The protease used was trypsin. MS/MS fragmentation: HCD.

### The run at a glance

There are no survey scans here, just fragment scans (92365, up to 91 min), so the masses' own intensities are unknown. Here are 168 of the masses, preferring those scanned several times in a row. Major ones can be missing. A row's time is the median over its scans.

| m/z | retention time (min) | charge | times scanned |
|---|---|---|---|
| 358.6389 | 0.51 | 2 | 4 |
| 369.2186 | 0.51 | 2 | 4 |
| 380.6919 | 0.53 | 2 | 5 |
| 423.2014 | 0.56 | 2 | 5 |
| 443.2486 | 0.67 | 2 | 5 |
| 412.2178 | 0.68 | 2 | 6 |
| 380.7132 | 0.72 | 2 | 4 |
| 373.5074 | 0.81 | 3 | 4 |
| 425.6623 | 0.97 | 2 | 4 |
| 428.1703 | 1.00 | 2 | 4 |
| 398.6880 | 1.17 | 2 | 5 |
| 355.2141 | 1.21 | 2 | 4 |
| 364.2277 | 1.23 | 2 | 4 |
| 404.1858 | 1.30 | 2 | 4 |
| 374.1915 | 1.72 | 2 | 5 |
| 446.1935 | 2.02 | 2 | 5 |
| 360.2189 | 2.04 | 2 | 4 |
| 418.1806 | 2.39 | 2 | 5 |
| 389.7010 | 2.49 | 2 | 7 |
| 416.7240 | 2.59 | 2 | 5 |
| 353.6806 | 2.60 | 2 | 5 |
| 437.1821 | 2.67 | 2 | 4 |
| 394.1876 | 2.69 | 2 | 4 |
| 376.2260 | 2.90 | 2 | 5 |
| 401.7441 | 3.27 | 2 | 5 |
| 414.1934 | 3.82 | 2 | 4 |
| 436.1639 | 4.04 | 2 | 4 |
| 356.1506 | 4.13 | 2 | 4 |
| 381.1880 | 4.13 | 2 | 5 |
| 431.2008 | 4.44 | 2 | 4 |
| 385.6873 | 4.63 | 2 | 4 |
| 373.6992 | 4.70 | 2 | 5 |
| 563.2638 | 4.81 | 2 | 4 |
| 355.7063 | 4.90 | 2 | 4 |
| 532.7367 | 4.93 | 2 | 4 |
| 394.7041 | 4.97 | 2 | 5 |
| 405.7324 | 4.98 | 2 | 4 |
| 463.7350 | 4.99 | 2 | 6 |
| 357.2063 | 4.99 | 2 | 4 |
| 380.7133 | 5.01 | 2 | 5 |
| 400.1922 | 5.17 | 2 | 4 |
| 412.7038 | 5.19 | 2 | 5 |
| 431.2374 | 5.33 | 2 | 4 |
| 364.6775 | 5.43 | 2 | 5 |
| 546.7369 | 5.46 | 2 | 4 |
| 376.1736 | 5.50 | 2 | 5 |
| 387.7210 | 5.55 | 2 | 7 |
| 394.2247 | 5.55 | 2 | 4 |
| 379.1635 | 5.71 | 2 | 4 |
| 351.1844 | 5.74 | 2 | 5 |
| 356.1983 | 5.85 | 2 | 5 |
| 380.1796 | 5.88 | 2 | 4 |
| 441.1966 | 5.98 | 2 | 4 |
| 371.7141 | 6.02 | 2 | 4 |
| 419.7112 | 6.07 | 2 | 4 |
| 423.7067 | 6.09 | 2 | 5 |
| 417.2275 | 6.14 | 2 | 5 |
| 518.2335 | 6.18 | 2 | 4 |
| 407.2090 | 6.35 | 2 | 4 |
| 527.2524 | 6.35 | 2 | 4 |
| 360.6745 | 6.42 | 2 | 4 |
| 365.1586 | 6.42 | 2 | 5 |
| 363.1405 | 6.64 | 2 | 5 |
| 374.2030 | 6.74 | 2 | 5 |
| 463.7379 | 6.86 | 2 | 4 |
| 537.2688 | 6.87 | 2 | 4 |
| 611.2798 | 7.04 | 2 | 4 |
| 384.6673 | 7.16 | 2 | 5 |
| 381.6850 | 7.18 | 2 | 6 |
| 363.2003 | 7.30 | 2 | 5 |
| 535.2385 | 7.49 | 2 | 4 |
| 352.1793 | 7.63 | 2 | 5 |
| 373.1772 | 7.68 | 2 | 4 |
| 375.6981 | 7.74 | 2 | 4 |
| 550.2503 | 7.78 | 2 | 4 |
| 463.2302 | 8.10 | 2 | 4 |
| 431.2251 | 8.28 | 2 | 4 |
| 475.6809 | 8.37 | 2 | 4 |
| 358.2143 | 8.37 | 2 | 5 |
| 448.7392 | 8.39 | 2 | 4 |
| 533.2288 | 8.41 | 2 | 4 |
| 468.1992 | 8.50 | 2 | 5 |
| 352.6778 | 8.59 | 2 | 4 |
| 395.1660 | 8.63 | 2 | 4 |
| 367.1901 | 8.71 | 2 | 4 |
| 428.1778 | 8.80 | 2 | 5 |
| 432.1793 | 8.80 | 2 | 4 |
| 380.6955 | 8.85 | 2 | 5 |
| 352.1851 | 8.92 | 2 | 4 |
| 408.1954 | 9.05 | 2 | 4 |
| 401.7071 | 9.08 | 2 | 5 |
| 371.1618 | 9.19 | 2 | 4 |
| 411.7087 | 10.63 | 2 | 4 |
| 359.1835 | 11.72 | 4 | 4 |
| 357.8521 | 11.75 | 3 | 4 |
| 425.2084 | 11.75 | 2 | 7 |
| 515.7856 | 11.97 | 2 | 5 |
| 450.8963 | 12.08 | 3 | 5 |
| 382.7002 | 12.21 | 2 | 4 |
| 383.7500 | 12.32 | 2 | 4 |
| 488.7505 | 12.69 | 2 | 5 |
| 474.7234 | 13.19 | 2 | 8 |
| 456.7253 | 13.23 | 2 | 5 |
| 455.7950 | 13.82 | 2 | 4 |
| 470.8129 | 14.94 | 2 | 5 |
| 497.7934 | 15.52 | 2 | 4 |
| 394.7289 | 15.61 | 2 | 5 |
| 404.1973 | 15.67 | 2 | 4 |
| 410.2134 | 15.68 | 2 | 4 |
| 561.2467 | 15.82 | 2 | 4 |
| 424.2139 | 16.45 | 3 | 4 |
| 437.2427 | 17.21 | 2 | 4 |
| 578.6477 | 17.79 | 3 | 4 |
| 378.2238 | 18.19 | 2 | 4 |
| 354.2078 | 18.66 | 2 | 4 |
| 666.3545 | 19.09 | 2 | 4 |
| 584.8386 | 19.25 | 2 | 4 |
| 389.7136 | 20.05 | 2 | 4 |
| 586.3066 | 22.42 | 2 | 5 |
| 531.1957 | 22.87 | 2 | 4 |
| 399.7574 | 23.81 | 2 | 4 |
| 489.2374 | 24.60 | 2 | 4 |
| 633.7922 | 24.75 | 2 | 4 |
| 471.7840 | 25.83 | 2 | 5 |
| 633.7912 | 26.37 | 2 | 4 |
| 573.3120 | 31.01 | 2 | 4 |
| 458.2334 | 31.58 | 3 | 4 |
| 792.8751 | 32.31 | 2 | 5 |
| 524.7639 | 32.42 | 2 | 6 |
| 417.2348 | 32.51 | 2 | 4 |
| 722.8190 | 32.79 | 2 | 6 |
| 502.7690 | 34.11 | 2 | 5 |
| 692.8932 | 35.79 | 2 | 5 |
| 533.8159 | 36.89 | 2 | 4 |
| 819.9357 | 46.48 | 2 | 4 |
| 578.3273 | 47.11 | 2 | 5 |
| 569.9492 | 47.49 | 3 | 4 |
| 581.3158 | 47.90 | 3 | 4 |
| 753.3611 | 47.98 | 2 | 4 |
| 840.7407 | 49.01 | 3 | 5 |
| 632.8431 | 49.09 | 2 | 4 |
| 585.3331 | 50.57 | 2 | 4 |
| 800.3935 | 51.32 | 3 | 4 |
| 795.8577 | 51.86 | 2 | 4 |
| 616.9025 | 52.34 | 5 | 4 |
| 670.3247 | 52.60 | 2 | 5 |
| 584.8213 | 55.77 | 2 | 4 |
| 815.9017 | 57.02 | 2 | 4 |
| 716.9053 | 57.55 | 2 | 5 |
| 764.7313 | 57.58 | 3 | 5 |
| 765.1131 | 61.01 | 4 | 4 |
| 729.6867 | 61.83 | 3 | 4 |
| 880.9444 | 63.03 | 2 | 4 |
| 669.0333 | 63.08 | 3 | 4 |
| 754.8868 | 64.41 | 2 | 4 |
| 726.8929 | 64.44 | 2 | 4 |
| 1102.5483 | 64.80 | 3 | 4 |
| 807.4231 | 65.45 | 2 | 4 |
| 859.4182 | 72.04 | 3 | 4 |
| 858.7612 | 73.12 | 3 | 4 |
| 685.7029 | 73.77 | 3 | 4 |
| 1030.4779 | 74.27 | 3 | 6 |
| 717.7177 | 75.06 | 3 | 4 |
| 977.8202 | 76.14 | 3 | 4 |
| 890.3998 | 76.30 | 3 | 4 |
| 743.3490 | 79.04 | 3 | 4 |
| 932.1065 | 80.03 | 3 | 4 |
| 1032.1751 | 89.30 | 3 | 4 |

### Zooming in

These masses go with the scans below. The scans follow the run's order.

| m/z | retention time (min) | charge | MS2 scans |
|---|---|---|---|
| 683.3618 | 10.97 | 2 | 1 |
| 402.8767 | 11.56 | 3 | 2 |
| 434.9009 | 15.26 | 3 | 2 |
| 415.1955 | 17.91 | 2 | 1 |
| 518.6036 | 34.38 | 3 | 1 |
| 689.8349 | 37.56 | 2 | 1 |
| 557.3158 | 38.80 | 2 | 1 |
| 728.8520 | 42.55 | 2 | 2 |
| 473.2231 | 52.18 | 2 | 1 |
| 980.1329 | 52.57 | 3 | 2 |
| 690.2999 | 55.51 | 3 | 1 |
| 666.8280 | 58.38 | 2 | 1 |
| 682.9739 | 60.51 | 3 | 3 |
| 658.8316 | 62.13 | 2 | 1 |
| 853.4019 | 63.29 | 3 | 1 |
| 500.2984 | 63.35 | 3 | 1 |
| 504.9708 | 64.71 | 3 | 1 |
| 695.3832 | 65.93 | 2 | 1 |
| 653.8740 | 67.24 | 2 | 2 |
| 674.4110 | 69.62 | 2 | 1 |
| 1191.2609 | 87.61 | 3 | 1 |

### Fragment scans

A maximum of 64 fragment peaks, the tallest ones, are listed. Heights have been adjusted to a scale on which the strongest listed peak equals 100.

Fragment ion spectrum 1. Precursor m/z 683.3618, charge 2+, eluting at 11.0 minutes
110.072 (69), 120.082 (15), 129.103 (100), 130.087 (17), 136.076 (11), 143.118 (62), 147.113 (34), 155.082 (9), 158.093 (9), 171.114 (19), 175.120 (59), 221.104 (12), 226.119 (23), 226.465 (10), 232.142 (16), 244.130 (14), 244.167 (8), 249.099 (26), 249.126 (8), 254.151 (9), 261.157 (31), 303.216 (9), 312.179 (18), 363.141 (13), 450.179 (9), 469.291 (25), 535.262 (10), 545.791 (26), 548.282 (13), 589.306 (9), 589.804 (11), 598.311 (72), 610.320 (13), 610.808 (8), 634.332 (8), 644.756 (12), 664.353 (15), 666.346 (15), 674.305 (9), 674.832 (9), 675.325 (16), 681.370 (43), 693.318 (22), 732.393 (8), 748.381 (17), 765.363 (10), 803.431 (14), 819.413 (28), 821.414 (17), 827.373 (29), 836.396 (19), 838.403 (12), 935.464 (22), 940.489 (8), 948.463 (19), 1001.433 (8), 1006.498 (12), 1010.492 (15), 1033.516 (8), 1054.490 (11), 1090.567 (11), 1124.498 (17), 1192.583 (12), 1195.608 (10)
Explained peaks: 110.072 [Imm-H]; 129.103 [y(1)-18]; 130.087 [y(1)-17]; 143.118 [a(2)]; 147.113 [y(1)]; 171.114 [b(2)]; 226.119 [APG internal]; 244.130 [y(2)-17]; 261.157 [y(2)]; 589.306 [y(12)-18^2]; 589.804 [y(12)-18^2 13C]; 598.311 [y(12)^2]; 634.332 [b(7)]; 732.393 [y(7)]; 803.431 [y(8)]; 935.464 [b(10)]; 940.489 [y(9)]; 1006.498 [b(11)]; 1195.608 [y(12)]
Peptide matches: {"VAPGTHATEAAVNK": "99%"}

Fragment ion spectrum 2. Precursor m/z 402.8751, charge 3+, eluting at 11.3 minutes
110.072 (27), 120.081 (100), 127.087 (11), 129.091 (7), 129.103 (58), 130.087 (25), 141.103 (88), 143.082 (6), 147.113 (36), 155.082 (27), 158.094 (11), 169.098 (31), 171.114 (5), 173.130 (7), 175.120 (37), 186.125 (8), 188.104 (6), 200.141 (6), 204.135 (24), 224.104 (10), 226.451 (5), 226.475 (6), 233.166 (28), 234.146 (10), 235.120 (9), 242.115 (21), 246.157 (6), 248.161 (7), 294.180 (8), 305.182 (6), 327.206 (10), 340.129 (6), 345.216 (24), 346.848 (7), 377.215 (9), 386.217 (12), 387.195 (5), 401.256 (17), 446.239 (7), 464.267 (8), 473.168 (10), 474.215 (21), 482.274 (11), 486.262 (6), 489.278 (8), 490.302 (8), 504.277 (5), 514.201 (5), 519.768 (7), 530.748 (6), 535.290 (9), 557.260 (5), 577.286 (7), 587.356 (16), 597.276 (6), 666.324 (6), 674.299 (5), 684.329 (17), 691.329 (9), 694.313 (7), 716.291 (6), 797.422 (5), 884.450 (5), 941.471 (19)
Explained peaks: 110.072 [Imm-H]; 129.103 [y(1)-18]; 130.087 [y(1)-17]; 141.103 [a(2)]; 147.113 [y(1)]; 169.098 [b(2)]; 224.104 [PGS-18 internal]; 242.115 [PGS internal]; 248.161 [y(2)]; 327.206 [y(3)-18]; 340.129 [SDH internal]; 345.216 [y(3)]; 346.848 [y(10)^3]; 464.267 [y(4)-18]; 482.274 [y(4)]; 519.768 [y(10)^2]; 557.260 [PGSISD internal]; 666.324 [y(6)-18]; 684.329 [y(6)]; 797.422 [y(7)]; 884.450 [y(8)]; 941.471 [y(9)]
Peptide matches: {"PAPGSISDHPTK": "99%"}

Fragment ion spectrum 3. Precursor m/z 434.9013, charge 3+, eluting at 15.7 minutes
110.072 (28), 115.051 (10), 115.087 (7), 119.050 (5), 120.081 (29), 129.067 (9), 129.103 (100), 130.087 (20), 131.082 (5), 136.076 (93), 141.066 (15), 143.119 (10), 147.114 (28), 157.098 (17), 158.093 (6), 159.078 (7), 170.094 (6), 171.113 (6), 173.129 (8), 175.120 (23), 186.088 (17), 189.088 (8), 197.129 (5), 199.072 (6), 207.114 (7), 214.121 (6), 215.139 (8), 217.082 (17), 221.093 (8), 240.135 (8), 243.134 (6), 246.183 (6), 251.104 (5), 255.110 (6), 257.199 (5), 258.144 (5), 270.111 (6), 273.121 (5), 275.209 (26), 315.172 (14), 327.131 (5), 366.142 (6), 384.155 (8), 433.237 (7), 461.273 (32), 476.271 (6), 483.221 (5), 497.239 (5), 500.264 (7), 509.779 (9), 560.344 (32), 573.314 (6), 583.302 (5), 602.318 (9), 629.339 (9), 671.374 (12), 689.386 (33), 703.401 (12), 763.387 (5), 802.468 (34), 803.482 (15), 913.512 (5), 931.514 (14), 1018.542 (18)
Explained peaks: 115.051 [GG internal]; 129.067 [GA internal]; 129.103 [a(2)]; 130.087 [y(1)-17]; 131.082 [AS-28 internal]; 141.066 [AS-18 internal]; 147.114 [y(1)]; 157.098 [b(2)]; 159.078 [AS internal]; 186.088 [GGA internal]; 189.088 [SE-28 internal]; 199.072 [SE-18 internal]; 214.121 [b(3)]; 215.139 [EL-28 internal]; 217.082 [SE internal]; 240.135 [EK-18 internal]; 243.134 [EL internal]; 257.199 [y(2)-18]; 258.144 [EK internal]; 273.121 [GGAS internal]; 275.209 [y(2)]; 461.273 [y(4)]; 483.221 [b(6)-18]; 509.779 [y(9)^2]; 560.344 [y(5)]; 602.318 [y(12)^2]; 671.374 [y(6)-18]; 689.386 [y(6)]; 802.468 [y(7)]; 913.512 [y(8)-18]; 931.514 [y(8)]; 1018.542 [y(9)]
Peptide matches: {"VGGASELEVGEKK": "50%", "VGGASEIEVGEKK": "50%"}
The I/L forms fit the peaks equally well.

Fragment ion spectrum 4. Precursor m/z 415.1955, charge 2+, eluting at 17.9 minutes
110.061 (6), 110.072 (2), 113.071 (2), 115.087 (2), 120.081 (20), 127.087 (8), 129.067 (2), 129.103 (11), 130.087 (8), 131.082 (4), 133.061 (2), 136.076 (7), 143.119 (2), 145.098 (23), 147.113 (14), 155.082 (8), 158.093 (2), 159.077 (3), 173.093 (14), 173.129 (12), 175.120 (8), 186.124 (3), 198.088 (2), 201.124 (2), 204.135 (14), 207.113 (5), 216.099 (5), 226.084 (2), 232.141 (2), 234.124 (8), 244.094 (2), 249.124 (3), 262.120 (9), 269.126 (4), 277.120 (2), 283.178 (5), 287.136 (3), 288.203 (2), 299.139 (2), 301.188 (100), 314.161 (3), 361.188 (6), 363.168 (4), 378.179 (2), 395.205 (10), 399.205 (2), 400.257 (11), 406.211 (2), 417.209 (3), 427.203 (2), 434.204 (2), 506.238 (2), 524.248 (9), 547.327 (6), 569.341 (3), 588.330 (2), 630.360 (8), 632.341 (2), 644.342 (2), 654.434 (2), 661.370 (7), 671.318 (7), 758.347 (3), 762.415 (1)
Explained peaks: 120.081 [Imm-F]; 131.082 [a(2)]; 136.076 [Imm-Y]; 158.093 [y(1)-17]; 159.077 [b(2)]; 175.120 [y(1)]; 232.141 [y(2)]; 378.179 [y(3)-17]; 395.205 [y(3)]; 506.238 [y(4)-18]; 524.248 [y(4)]; 671.318 [y(5)]; 758.347 [y(6)]
Peptide matches: {"ASFEYGR": "99%"}

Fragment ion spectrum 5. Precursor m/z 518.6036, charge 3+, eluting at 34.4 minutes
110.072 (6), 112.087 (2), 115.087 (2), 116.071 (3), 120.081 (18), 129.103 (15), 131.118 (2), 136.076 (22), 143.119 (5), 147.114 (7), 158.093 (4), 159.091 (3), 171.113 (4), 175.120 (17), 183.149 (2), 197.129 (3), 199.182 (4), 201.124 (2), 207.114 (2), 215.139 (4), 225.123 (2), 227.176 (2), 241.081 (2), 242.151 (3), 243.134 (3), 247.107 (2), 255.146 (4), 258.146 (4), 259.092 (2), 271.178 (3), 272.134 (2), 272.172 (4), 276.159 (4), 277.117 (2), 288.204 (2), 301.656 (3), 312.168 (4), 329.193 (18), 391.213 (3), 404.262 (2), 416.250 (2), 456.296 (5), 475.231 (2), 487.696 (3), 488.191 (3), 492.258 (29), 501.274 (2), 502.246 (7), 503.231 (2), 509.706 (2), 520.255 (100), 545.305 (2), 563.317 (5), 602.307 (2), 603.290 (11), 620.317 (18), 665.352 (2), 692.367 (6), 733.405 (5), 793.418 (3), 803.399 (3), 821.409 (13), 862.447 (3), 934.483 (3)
Explained peaks: 112.087 [Imm-R-17]; 120.081 [Imm-F]; 136.076 [Imm-Y]; 158.093 [y(1)-17]; 175.120 [y(1)]; 201.124 [LS internal]; 215.139 [EL-28 internal]; 225.123 [EL-18 internal]; 241.081 [EE-18 internal]; 242.151 [LQ internal]; 243.134 [EL internal]; 255.146 [y(2)-17]; 259.092 [EE internal]; 272.172 [y(2)]; 277.117 [FE internal]; 312.168 [y(3)-17]; 329.193 [y(3)]; 416.250 [b(4)]; 475.231 [y(4)-17]; 492.258 [y(4)]; 545.305 [b(5)-18]; 563.317 [b(5)]; 603.290 [y(5)-17]; 620.317 [y(5)]; 692.367 [b(6)]; 733.405 [y(6)]; 803.399 [b(7)-18]; 821.409 [b(7)]; 862.447 [y(7)]; 934.483 [b(8)]
Peptide matches: {"KLSSFEELQYGPR": "99%"}

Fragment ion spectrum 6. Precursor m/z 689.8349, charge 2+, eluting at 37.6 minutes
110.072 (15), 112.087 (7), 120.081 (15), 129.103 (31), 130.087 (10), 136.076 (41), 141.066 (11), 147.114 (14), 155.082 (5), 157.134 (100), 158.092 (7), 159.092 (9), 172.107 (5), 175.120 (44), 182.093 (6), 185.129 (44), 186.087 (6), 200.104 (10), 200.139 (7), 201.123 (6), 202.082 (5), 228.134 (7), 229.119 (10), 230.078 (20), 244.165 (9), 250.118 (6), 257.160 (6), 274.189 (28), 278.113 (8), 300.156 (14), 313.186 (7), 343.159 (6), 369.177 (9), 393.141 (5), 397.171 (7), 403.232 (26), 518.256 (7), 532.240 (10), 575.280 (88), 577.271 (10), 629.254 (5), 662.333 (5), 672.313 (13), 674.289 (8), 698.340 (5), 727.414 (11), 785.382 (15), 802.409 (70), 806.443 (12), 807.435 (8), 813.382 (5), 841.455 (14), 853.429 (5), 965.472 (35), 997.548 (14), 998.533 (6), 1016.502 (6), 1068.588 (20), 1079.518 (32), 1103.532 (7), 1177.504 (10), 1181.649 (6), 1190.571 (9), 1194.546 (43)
Explained peaks: 112.087 [Imm-R-17]; 136.076 [Imm-Y]; 157.134 [a(2)]; 158.092 [y(1)-17]; 175.120 [y(1)]; 185.129 [b(2)]; 200.139 [NI-28 internal]; 201.123 [LD-28 internal]; 202.082 [DN-28 internal]; 228.134 [NI internal]; 229.119 [LD internal]; 230.078 [DN internal]; 250.118 [NY-28 internal]; 257.160 [y(2)-17]; 274.189 [y(2)]; 278.113 [NY internal]; 300.156 [b(3)]; 393.141 [DNY internal]; 397.171 [b(4)-17]; 403.232 [y(3)]; 518.256 [y(4)]; 575.280 [y(5)]; 785.382 [y(7)-17]; 802.409 [y(7)]; 965.472 [y(8)]; 1079.518 [y(9)]; 1194.546 [y(10)]
Peptide matches: {"ALDNYNIGDEVR": "99%"}

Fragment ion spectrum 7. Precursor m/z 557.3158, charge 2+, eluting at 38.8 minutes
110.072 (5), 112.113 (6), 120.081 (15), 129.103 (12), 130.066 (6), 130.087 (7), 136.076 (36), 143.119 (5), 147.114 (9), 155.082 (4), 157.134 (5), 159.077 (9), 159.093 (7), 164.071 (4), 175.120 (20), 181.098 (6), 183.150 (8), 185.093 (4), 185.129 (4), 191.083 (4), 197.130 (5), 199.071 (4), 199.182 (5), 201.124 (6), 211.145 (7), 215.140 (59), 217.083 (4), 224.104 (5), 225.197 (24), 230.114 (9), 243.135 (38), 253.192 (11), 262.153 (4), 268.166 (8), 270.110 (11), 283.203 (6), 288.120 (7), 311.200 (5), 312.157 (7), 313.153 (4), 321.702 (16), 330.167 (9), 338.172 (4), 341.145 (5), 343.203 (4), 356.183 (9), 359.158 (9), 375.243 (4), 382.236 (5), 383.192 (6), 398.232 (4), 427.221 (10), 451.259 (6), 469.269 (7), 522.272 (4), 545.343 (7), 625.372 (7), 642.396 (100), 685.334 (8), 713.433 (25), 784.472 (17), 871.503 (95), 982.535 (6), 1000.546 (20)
Explained peaks: 155.082 [PG internal]; 159.077 [SA internal]; 175.120 [y(1)]; 199.071 [ES-18 internal]; 201.124 [IS internal]; 215.140 [a(2)]; 217.083 [ES internal]; 230.114 [SAA internal]; 243.135 [b(2)]; 262.153 [y(2)]; 268.166 [PGI internal]; 270.110 [ESA-18 internal]; 288.120 [ESA internal]; 312.157 [b(3)-18]; 321.702 [y(6)^2]; 330.167 [b(3)]; 359.158 [ESAA internal]; 383.192 [b(4)-18]; 545.343 [y(5)]; 625.372 [y(6)-17]; 642.396 [y(6)]; 713.433 [y(7)]; 784.472 [y(8)]; 871.503 [y(9)]; 982.535 [y(10)-18]; 1000.546 [y(10)]
Peptide matches: {"IESAAPGIISR": "99%"}

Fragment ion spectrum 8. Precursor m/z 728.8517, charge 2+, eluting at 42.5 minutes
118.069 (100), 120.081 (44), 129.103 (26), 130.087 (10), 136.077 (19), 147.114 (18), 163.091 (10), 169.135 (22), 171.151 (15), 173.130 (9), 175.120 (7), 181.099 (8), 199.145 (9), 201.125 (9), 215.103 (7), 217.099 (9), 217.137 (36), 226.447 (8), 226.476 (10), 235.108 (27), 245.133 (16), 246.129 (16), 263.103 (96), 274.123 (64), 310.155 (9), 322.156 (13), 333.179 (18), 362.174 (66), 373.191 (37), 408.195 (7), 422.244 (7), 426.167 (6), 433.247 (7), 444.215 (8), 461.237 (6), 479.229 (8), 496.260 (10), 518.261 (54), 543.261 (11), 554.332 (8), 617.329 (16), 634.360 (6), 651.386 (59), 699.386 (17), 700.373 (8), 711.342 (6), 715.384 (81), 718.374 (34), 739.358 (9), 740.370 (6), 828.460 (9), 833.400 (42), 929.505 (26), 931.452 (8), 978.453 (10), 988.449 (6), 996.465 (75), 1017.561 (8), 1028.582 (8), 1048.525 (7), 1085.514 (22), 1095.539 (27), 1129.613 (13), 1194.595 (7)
Explained peaks: 120.081 [Imm-F]; 129.103 [y(1)-18]; 130.087 [y(1)-17]; 136.077 [Imm-Y]; 147.114 [y(1)]; 171.151 [VV-28 internal]; 173.130 [TV-28 internal]; 199.145 [VV internal]; 201.125 [TV internal]; 215.103 [DV internal]; 235.108 [a(2)]; 263.103 [b(2)]; 333.179 [y(3)]; 362.174 [b(3)]; 408.195 [y(8)-18^2]; 433.247 [a(4)]; 444.215 [y(4)-17]; 461.237 [b(4)]; 518.261 [y(5)]; 617.329 [y(6)]; 700.373 [y(7)-18]; 718.374 [y(7)]; 833.400 [y(8)]; 978.453 [b(9)-18]; 996.465 [b(9)]; 1095.539 [y(10)]; 1194.595 [y(11)]
Peptide matches: {"FDVVYDTVGQGEK": "99%"}

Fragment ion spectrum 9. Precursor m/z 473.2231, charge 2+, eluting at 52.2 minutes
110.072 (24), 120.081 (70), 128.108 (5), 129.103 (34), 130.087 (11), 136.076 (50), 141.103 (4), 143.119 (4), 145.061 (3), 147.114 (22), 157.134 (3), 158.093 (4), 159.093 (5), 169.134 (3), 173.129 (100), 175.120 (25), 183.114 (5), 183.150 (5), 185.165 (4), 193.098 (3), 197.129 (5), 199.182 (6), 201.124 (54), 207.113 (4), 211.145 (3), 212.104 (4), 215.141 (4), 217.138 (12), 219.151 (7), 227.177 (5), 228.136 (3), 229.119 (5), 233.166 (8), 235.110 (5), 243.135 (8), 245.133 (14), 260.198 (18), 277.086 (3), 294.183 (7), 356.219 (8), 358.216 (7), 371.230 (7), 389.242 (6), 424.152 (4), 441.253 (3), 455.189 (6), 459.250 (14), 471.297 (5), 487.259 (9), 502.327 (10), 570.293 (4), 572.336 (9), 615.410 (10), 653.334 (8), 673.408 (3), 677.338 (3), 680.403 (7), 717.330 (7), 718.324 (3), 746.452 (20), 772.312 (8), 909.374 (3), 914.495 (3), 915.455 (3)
Explained peaks: 120.081 [Imm-F]; 129.103 [y(1)-18]; 130.087 [y(1)-17]; 147.114 [y(1)]; 201.124 [a(2)]; 229.119 [b(2)]; 294.183 [y(2)]; 424.152 [M[+15.9949]EF internal]; 441.253 [y(3)]; 570.293 [y(4)]; 653.334 [y(5)-64]; 717.330 [y(5)]
Peptide matches: {"DLM[+15.9949]EFFK": "85%", "another sequence or form": "15%"}

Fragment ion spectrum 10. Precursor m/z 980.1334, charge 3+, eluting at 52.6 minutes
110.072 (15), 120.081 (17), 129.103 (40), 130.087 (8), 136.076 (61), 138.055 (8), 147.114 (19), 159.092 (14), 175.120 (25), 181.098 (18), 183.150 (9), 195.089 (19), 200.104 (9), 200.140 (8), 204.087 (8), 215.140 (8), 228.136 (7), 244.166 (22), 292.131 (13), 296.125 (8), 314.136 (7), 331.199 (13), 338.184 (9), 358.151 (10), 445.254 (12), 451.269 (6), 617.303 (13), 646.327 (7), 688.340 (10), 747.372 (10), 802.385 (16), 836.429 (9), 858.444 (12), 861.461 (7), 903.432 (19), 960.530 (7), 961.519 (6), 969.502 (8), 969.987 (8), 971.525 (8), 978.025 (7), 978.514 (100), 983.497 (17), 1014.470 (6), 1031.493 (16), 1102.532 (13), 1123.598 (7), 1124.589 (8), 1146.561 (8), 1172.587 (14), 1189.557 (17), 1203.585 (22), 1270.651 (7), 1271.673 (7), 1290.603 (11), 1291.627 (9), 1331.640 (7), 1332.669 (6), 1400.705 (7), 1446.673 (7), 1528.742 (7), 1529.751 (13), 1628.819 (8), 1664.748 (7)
Explained peaks: 136.076 [Imm-Y]; 175.120 [y(1)]; 183.150 [a(2)]; 296.125 [PSE-18 internal]; 314.136 [PSE internal]; 445.254 [y(4)]; 617.303 [y(6)]; 688.340 [y(7)]; 802.385 [y(8)]; 858.444 [b(8)]; 903.432 [y(9)]; 971.525 [b(9)]; 1014.470 [y(10)-17]; 1031.493 [y(10)]; 1102.532 [y(11)]; 1189.557 [y(12)]; 1290.603 [y(13)]
Peptide matches: {"IPAEVNAYLSNPSEYTSAQTNAGDAQAR": "90%"}

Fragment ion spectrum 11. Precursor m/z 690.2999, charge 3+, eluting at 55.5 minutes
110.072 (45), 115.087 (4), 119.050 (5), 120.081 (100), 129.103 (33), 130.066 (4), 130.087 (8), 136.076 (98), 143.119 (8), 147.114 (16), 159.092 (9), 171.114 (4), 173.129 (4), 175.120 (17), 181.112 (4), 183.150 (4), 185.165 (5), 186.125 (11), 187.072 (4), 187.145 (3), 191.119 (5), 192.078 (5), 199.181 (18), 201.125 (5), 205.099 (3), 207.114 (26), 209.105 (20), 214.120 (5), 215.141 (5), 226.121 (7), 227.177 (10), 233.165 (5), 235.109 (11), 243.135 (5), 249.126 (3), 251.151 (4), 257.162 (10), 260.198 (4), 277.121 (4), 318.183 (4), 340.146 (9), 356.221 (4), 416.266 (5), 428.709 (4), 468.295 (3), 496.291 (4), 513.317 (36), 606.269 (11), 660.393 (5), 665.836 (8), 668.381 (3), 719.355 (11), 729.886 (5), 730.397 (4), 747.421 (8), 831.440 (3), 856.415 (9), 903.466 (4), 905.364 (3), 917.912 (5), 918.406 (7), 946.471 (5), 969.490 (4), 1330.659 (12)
Explained peaks: 110.072 [Imm-H]; 120.081 [Imm-F]; 129.103 [y(1)-18]; 130.087 [y(1)-17]; 136.076 [Imm-Y]; 147.114 [y(1)]; 187.072 [AD internal]; 207.114 [a(2)]; 209.105 [AH internal]; 235.109 [b(2)]; 251.151 [HL internal]; 260.198 [y(2)]; 468.295 [y(4)]; 668.381 [y(6)]; 831.440 [y(7)]; 905.364 [b(16)^2]; 917.912 [y(16)^2]; 918.406 [y(16)^2 13C]; 946.471 [y(8)]
Peptide matches: {"YAADEDAFFADYAEAHLK and a sodium ion in place of a proton (+21.982 Da), position not fixed by the fragments": "40%", "another sequence or form": "60%"}

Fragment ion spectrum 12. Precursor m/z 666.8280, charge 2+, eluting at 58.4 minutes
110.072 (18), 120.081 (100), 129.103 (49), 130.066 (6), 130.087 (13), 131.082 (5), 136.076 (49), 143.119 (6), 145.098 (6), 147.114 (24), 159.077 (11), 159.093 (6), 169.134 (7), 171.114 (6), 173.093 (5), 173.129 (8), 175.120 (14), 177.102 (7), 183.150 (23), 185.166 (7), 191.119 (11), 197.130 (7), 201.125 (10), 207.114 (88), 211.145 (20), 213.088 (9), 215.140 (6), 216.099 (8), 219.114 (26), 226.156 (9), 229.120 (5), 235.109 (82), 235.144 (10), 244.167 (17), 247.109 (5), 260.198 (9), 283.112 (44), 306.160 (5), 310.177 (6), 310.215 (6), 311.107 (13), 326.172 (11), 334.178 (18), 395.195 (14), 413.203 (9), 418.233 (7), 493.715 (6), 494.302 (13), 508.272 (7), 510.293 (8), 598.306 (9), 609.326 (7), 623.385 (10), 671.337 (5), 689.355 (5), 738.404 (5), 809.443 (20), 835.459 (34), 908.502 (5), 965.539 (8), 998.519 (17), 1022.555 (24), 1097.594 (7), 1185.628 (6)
Explained peaks: 120.081 [Imm-F]; 129.103 [y(1)-18]; 130.087 [y(1)-17]; 136.076 [Imm-Y]; 147.114 [y(1)]; 247.109 [b(2)-64]; 260.198 [y(2)]; 283.112 [a(2)]; 311.107 [b(2)]; 494.302 [y(4)]; 609.326 [y(5)]; 809.443 [y(7)]; 908.502 [y(8)]; 965.539 [y(9)]; 1022.555 [y(10)]; 1185.628 [y(11)]
Peptide matches: {"M[+15.9949]YGGVSLDSFLK": "99%"}

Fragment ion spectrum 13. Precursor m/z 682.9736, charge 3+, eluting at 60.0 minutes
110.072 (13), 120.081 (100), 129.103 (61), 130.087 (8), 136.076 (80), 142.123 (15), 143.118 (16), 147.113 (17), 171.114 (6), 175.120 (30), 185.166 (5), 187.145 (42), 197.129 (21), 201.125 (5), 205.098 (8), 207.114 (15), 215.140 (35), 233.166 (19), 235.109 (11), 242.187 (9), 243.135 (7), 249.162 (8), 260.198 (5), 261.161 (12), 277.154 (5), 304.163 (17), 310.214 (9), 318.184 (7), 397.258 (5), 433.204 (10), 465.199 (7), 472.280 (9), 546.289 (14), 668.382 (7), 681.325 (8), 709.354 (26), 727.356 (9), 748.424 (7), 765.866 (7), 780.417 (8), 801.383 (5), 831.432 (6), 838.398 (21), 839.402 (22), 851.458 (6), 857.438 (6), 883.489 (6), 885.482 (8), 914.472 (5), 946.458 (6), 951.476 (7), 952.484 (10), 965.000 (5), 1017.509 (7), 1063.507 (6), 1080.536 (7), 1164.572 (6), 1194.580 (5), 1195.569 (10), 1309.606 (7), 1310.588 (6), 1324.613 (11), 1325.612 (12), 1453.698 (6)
Explained peaks: 110.072 [Imm-H]; 120.081 [Imm-F]; 129.103 [y(1)-18]; 130.087 [y(1)-17]; 136.076 [Imm-Y]; 147.113 [y(1)]; 207.114 [a(2)]; 235.109 [b(2)]; 242.187 [y(2)-18]; 260.198 [y(2)]; 397.258 [y(3)]; 668.382 [y(6)]; 831.432 [y(7)]; 946.458 [y(8)]; 1017.509 [y(9)]; 1164.572 [y(10)]
Peptide matches: {"YAADEDAFFADYAEAHLK": "99%"}

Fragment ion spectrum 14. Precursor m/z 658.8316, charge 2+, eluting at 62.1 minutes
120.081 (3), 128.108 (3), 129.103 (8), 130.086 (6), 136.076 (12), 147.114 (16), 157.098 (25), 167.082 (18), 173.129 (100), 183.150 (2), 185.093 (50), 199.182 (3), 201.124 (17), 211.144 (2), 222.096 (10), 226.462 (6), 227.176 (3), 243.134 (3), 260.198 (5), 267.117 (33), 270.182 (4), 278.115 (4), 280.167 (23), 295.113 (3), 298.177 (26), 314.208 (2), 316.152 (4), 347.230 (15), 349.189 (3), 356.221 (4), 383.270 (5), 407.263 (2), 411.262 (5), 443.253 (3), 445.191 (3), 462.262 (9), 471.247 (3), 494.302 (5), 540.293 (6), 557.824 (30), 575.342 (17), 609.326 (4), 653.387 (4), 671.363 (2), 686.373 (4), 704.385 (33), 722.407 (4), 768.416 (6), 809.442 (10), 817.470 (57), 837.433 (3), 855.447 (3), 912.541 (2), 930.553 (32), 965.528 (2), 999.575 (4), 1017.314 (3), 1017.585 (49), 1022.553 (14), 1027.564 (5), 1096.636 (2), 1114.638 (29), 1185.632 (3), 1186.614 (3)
Relative to scan 12, the neutral mass is about 15.99 Da lighter. Recurring here: that scan's y(1), y(2), y(4), y(5), y(7), y(9), y(10) and y(11). Moved by the same mass: that scan's b(2) to 295.113.
Explained peaks: 120.081 [Imm-F]; 129.103 [y(1)-18]; 130.086 [y(1)-17]; 136.076 [Imm-Y]; 147.114 [y(1)]; 260.198 [y(2)]; 267.117 [a(2)]; 295.113 [b(2)]; 407.263 [y(3)]; 494.302 [y(4)]; 609.326 [y(5)]; 704.385 [y(6)-18]; 722.407 [y(6)]; 809.442 [y(7)]; 965.528 [y(9)]; 1022.553 [y(10)]; 1185.632 [y(11)]
Peptide matches: {"MYGGVSLDSFLK": "99%"}
Probable second peptide in the scan: SIPSIIELDSLK, charge 2, m/z 657.88; its peaks: 201.124 [b(2)]; 298.177 [b(3)]; 347.230 [y(3)]; 575.342 [y(5)]; 817.470 [y(7)]; 930.553 [y(8)]; 1017.585 [y(9)]; 1114.638 [y(10)]

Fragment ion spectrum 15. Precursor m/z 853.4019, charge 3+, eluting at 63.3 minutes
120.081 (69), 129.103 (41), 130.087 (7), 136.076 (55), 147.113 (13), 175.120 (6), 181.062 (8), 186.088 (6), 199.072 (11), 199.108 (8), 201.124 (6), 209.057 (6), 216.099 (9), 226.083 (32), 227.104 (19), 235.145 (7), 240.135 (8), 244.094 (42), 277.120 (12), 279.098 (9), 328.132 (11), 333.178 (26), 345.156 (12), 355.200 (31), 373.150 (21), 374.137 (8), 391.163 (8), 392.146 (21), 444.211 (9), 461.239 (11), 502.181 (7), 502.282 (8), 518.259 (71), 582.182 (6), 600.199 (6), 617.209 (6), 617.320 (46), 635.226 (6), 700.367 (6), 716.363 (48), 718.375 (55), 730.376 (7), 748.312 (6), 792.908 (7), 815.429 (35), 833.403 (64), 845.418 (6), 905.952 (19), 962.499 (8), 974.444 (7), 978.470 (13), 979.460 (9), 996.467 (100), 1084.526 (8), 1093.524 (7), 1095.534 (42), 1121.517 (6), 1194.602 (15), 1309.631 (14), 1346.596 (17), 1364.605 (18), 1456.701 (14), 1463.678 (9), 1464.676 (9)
Explained peaks: no ion series assigned
Peptide matches: no confident match

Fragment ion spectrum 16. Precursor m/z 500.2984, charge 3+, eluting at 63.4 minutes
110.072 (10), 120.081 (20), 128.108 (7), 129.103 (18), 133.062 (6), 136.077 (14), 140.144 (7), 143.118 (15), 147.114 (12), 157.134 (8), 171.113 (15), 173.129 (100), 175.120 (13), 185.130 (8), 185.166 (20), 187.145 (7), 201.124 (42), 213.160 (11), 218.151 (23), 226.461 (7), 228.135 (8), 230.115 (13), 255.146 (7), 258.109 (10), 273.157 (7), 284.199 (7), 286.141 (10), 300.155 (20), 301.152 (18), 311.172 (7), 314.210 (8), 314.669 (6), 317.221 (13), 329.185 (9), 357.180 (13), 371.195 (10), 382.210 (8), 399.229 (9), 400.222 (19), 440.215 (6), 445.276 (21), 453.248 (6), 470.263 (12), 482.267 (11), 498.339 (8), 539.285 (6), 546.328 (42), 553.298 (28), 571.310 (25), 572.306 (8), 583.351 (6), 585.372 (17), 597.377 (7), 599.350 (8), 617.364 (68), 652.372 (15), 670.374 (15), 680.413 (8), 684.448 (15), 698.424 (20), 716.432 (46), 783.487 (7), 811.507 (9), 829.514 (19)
Explained peaks: 129.103 [y(1)-18]; 143.118 [AV-28 internal]; 147.114 [y(1)]; 157.134 [LA-28 internal]; 171.113 [AV internal]; 173.129 [a(2)]; 185.130 [LA internal]; 185.166 [VL-28 internal]; 201.124 [b(2)]; 213.160 [VL internal]; 218.151 [y(2)]; 228.135 [GAV internal]; 230.115 [ATG internal]; 258.109 [ADA internal]; 284.199 [VLA internal]; 286.141 [DAV internal]; 300.155 [LAD internal]; 301.152 [ATGA internal]; 314.210 [b(3)]; 317.221 [y(3)]; 329.185 [VATG internal]; 357.180 [ADAV internal]; 371.195 [LADA internal]; 445.276 [y(5)]; 482.267 [b(5)-18]; 546.328 [y(6)]; 553.298 [b(6)-18]; 571.310 [b(6)]; 599.350 [y(7)-18]; 617.364 [y(7)]; 652.372 [b(7)-18]; 670.374 [b(7)]; 698.424 [y(8)-18]; 716.432 [y(8)]; 811.507 [y(9)-18]; 829.514 [y(9)]
Peptide matches: {"TVLADAVIVATGAVAK": "99%"}

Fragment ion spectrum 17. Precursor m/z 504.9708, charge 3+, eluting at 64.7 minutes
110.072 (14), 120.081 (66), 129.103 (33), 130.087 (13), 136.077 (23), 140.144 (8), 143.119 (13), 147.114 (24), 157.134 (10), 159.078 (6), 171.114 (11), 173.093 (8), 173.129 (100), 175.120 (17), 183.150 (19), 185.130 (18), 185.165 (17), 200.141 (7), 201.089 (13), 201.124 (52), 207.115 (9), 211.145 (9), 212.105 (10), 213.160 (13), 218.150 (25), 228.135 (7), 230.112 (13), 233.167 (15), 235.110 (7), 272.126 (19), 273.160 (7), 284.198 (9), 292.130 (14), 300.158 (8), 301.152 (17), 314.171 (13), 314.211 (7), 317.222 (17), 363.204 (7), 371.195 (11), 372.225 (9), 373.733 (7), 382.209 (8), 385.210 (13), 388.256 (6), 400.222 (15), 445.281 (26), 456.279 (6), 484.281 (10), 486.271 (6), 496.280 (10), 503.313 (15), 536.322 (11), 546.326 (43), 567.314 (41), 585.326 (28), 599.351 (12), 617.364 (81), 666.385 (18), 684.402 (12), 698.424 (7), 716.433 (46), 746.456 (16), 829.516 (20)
Explained peaks: no ion series assigned
Peptide matches: unassigned

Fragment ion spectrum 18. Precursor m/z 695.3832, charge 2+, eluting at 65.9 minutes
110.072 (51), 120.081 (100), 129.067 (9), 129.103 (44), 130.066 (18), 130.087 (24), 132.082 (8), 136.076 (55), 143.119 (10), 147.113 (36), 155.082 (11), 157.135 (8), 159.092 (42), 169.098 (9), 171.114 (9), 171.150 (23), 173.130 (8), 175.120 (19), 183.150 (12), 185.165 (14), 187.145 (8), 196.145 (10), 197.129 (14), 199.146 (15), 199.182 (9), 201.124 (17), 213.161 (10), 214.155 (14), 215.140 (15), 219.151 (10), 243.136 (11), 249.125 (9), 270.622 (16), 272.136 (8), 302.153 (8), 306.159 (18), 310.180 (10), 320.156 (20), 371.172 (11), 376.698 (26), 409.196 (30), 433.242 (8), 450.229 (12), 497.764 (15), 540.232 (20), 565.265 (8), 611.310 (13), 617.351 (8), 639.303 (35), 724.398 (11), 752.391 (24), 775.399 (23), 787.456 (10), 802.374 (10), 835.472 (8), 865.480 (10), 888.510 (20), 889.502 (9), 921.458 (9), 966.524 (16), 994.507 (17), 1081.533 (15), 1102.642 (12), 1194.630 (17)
Explained peaks: 129.103 [y(1)-18]; 130.087 [y(1)-17]; 147.113 [y(1)]; 159.092 [Imm-W]; 371.172 [b(3)-18]; 617.351 [y(5)]; 787.456 [y(7)]; 888.510 [y(8)]; 1102.642 [y(10)]
Peptide matches: {"WTTLTGLVEELK": "90%"}

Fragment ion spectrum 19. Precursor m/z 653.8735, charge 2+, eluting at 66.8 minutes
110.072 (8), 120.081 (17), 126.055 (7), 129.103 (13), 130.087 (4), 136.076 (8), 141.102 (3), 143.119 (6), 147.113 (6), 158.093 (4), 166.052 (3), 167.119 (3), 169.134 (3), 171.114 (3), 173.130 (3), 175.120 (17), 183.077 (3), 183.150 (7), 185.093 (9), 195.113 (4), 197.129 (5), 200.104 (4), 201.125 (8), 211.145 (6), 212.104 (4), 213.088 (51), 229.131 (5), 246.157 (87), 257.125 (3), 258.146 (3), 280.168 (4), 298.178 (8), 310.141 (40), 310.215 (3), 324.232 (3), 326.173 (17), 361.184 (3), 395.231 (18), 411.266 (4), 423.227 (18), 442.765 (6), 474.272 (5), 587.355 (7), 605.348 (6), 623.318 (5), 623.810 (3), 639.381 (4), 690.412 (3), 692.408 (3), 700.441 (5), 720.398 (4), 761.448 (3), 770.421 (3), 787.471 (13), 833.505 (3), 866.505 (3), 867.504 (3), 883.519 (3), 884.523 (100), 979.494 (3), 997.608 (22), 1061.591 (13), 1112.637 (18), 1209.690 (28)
Explained peaks: 158.093 [y(1)-17]; 167.119 [a(2)]; 173.130 [SL-28 internal]; 175.120 [y(1)]; 183.150 [LP-28 internal]; 185.093 [PS internal]; 195.113 [b(2)]; 201.125 [SL internal]; 211.145 [LP internal]; 213.088 [PD internal]; 229.131 [y(2)-17]; 246.157 [y(2)]; 280.168 [LPS-18 internal]; 298.178 [LPS internal]; 310.141 [b(3)]; 326.173 [PDL internal]; 361.184 [y(3)]; 395.231 [a(4)]; 423.227 [b(4)]; 442.765 [y(8)^2]; 474.272 [y(4)]; 587.355 [y(5)]; 605.348 [y(11)^2]; 700.441 [y(6)]; 720.398 [b(7)]; 787.471 [y(7)]; 866.505 [y(8)-18]; 867.504 [y(8)-17]; 884.523 [y(8)]; 997.608 [y(9)]; 1061.591 [b(10)]; 1112.637 [y(10)]; 1209.690 [y(11)]
Peptide matches: {"PPDLPSLLLDAR": "99%"}

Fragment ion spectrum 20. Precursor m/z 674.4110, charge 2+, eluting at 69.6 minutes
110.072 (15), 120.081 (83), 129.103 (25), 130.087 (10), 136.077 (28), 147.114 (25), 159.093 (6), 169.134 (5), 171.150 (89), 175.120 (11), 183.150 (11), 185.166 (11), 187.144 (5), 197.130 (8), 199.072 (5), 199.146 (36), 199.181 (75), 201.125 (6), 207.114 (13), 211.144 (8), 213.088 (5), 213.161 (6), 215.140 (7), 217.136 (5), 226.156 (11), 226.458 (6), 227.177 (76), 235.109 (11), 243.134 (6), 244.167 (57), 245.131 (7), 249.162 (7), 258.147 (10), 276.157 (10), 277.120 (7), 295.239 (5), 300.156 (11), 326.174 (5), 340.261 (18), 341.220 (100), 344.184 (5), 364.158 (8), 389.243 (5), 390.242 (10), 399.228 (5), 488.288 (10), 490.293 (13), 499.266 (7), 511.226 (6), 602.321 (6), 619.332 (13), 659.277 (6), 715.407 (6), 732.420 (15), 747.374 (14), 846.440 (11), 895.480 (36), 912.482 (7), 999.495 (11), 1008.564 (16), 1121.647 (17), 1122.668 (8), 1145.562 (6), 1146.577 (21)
Explained peaks: 129.103 [y(1)-18]; 130.087 [y(1)-17]; 136.077 [Imm-Y]; 147.114 [y(1)]; 199.181 [a(2)]; 227.177 [b(2)]; 258.147 [y(2)-18]; 276.157 [y(2)]; 326.174 [LET-18 internal]; 340.261 [b(3)]; 344.184 [LET internal]; 389.243 [y(3)]; 390.242 [LLY internal]; 490.293 [y(4)]; 619.332 [y(5)]; 732.420 [y(6)]; 895.480 [y(7)]; 1008.564 [y(8)]; 1121.647 [y(9)]
Peptide matches: {"LLLLYLETIEK": "99%"}

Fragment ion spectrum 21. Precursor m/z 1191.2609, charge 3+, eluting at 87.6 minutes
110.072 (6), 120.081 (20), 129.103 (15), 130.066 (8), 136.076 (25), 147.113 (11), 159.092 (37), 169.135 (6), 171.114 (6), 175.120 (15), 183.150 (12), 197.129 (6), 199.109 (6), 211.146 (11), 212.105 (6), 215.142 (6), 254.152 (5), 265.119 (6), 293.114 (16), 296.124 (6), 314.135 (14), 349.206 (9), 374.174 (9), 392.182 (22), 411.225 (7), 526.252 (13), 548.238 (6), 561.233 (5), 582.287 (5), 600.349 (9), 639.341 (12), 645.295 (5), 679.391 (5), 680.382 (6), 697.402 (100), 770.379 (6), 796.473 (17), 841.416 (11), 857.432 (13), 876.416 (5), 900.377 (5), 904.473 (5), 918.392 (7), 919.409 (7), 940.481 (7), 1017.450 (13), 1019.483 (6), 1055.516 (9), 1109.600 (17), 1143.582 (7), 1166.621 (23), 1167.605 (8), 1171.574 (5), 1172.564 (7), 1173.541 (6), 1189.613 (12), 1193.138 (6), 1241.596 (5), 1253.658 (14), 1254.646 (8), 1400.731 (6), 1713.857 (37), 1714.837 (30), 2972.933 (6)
Explained peaks: 120.081 [Imm-F]; 136.076 [Imm-Y]; 159.092 [Imm-W]; 169.135 [PV-28 internal]; 171.114 [AV internal]; 175.120 [y(1)]; 183.150 [LP-28 internal]; 197.129 [PV internal]; 199.109 [PT internal]; 211.146 [LP internal]; 265.119 [a(2)]; 293.114 [b(2)]; 296.124 [PTD-18 internal]; 314.135 [PTD internal]; 349.206 [y(7)^2]; 374.174 [b(3)-18]; 392.182 [b(3)]; 411.225 [PVVD internal]; 526.252 [PVVDD internal]; 548.238 [PTDFS internal]; 600.349 [y(6)]; 639.341 [PVVDDI internal]; 679.391 [y(7)-18]; 680.382 [y(7)-17]; 697.402 [y(7)]; 796.473 [y(8)]; 857.432 [y(17)^2]; 1055.516 [y(20)-18^2]; 1109.600 [y(11)]; 1166.621 [y(12)]; 1253.658 [y(13)]; 1400.731 [y(14)]; 1713.857 [y(17)]
Peptide matches: {"EYVLPVVDDIMAVDWIPTDFSGPSEVPPGSALR": "90%"}

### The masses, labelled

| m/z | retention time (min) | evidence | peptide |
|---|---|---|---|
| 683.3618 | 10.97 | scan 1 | VAPGTHATEAAVNK |
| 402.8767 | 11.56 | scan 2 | PAPGSISDHPTK |
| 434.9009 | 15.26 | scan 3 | VGGASELEVGEKK (I or L uncertain) |
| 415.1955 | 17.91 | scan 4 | ASFEYGR |
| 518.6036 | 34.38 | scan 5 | KLSSFEELQYGPR |
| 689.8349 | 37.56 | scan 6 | ALDNYNIGDEVR |
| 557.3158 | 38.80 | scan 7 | IESAAPGIISR |
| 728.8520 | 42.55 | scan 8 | FDVVYDTVGQGEK |
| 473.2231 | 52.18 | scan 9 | DLM[+15.9949]EFFK |
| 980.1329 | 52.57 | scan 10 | IPAEVNAYLSNPSEYTSAQTNAGDAQAR |
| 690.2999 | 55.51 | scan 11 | YAADEDAFFADYAEAHLK with a sodium ion in place of a proton (+21.982 Da) (unlocalised) (only a guess) |
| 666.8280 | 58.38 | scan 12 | M[+15.9949]YGGVSLDSFLK |
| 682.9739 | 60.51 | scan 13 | YAADEDAFFADYAEAHLK |
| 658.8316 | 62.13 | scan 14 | MYGGVSLDSFLK |
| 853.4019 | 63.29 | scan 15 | not assigned |
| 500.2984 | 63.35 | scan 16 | TVLADAVIVATGAVAK |
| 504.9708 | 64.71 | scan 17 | not assigned |
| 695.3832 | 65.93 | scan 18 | WTTLTGLVEELK |
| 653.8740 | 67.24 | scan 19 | PPDLPSLLLDAR |
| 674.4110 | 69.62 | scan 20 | LLLLYLETIEK |
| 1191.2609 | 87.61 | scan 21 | EYVLPVVDDIMAVDWIPTDFSGPSEVPPGSALR |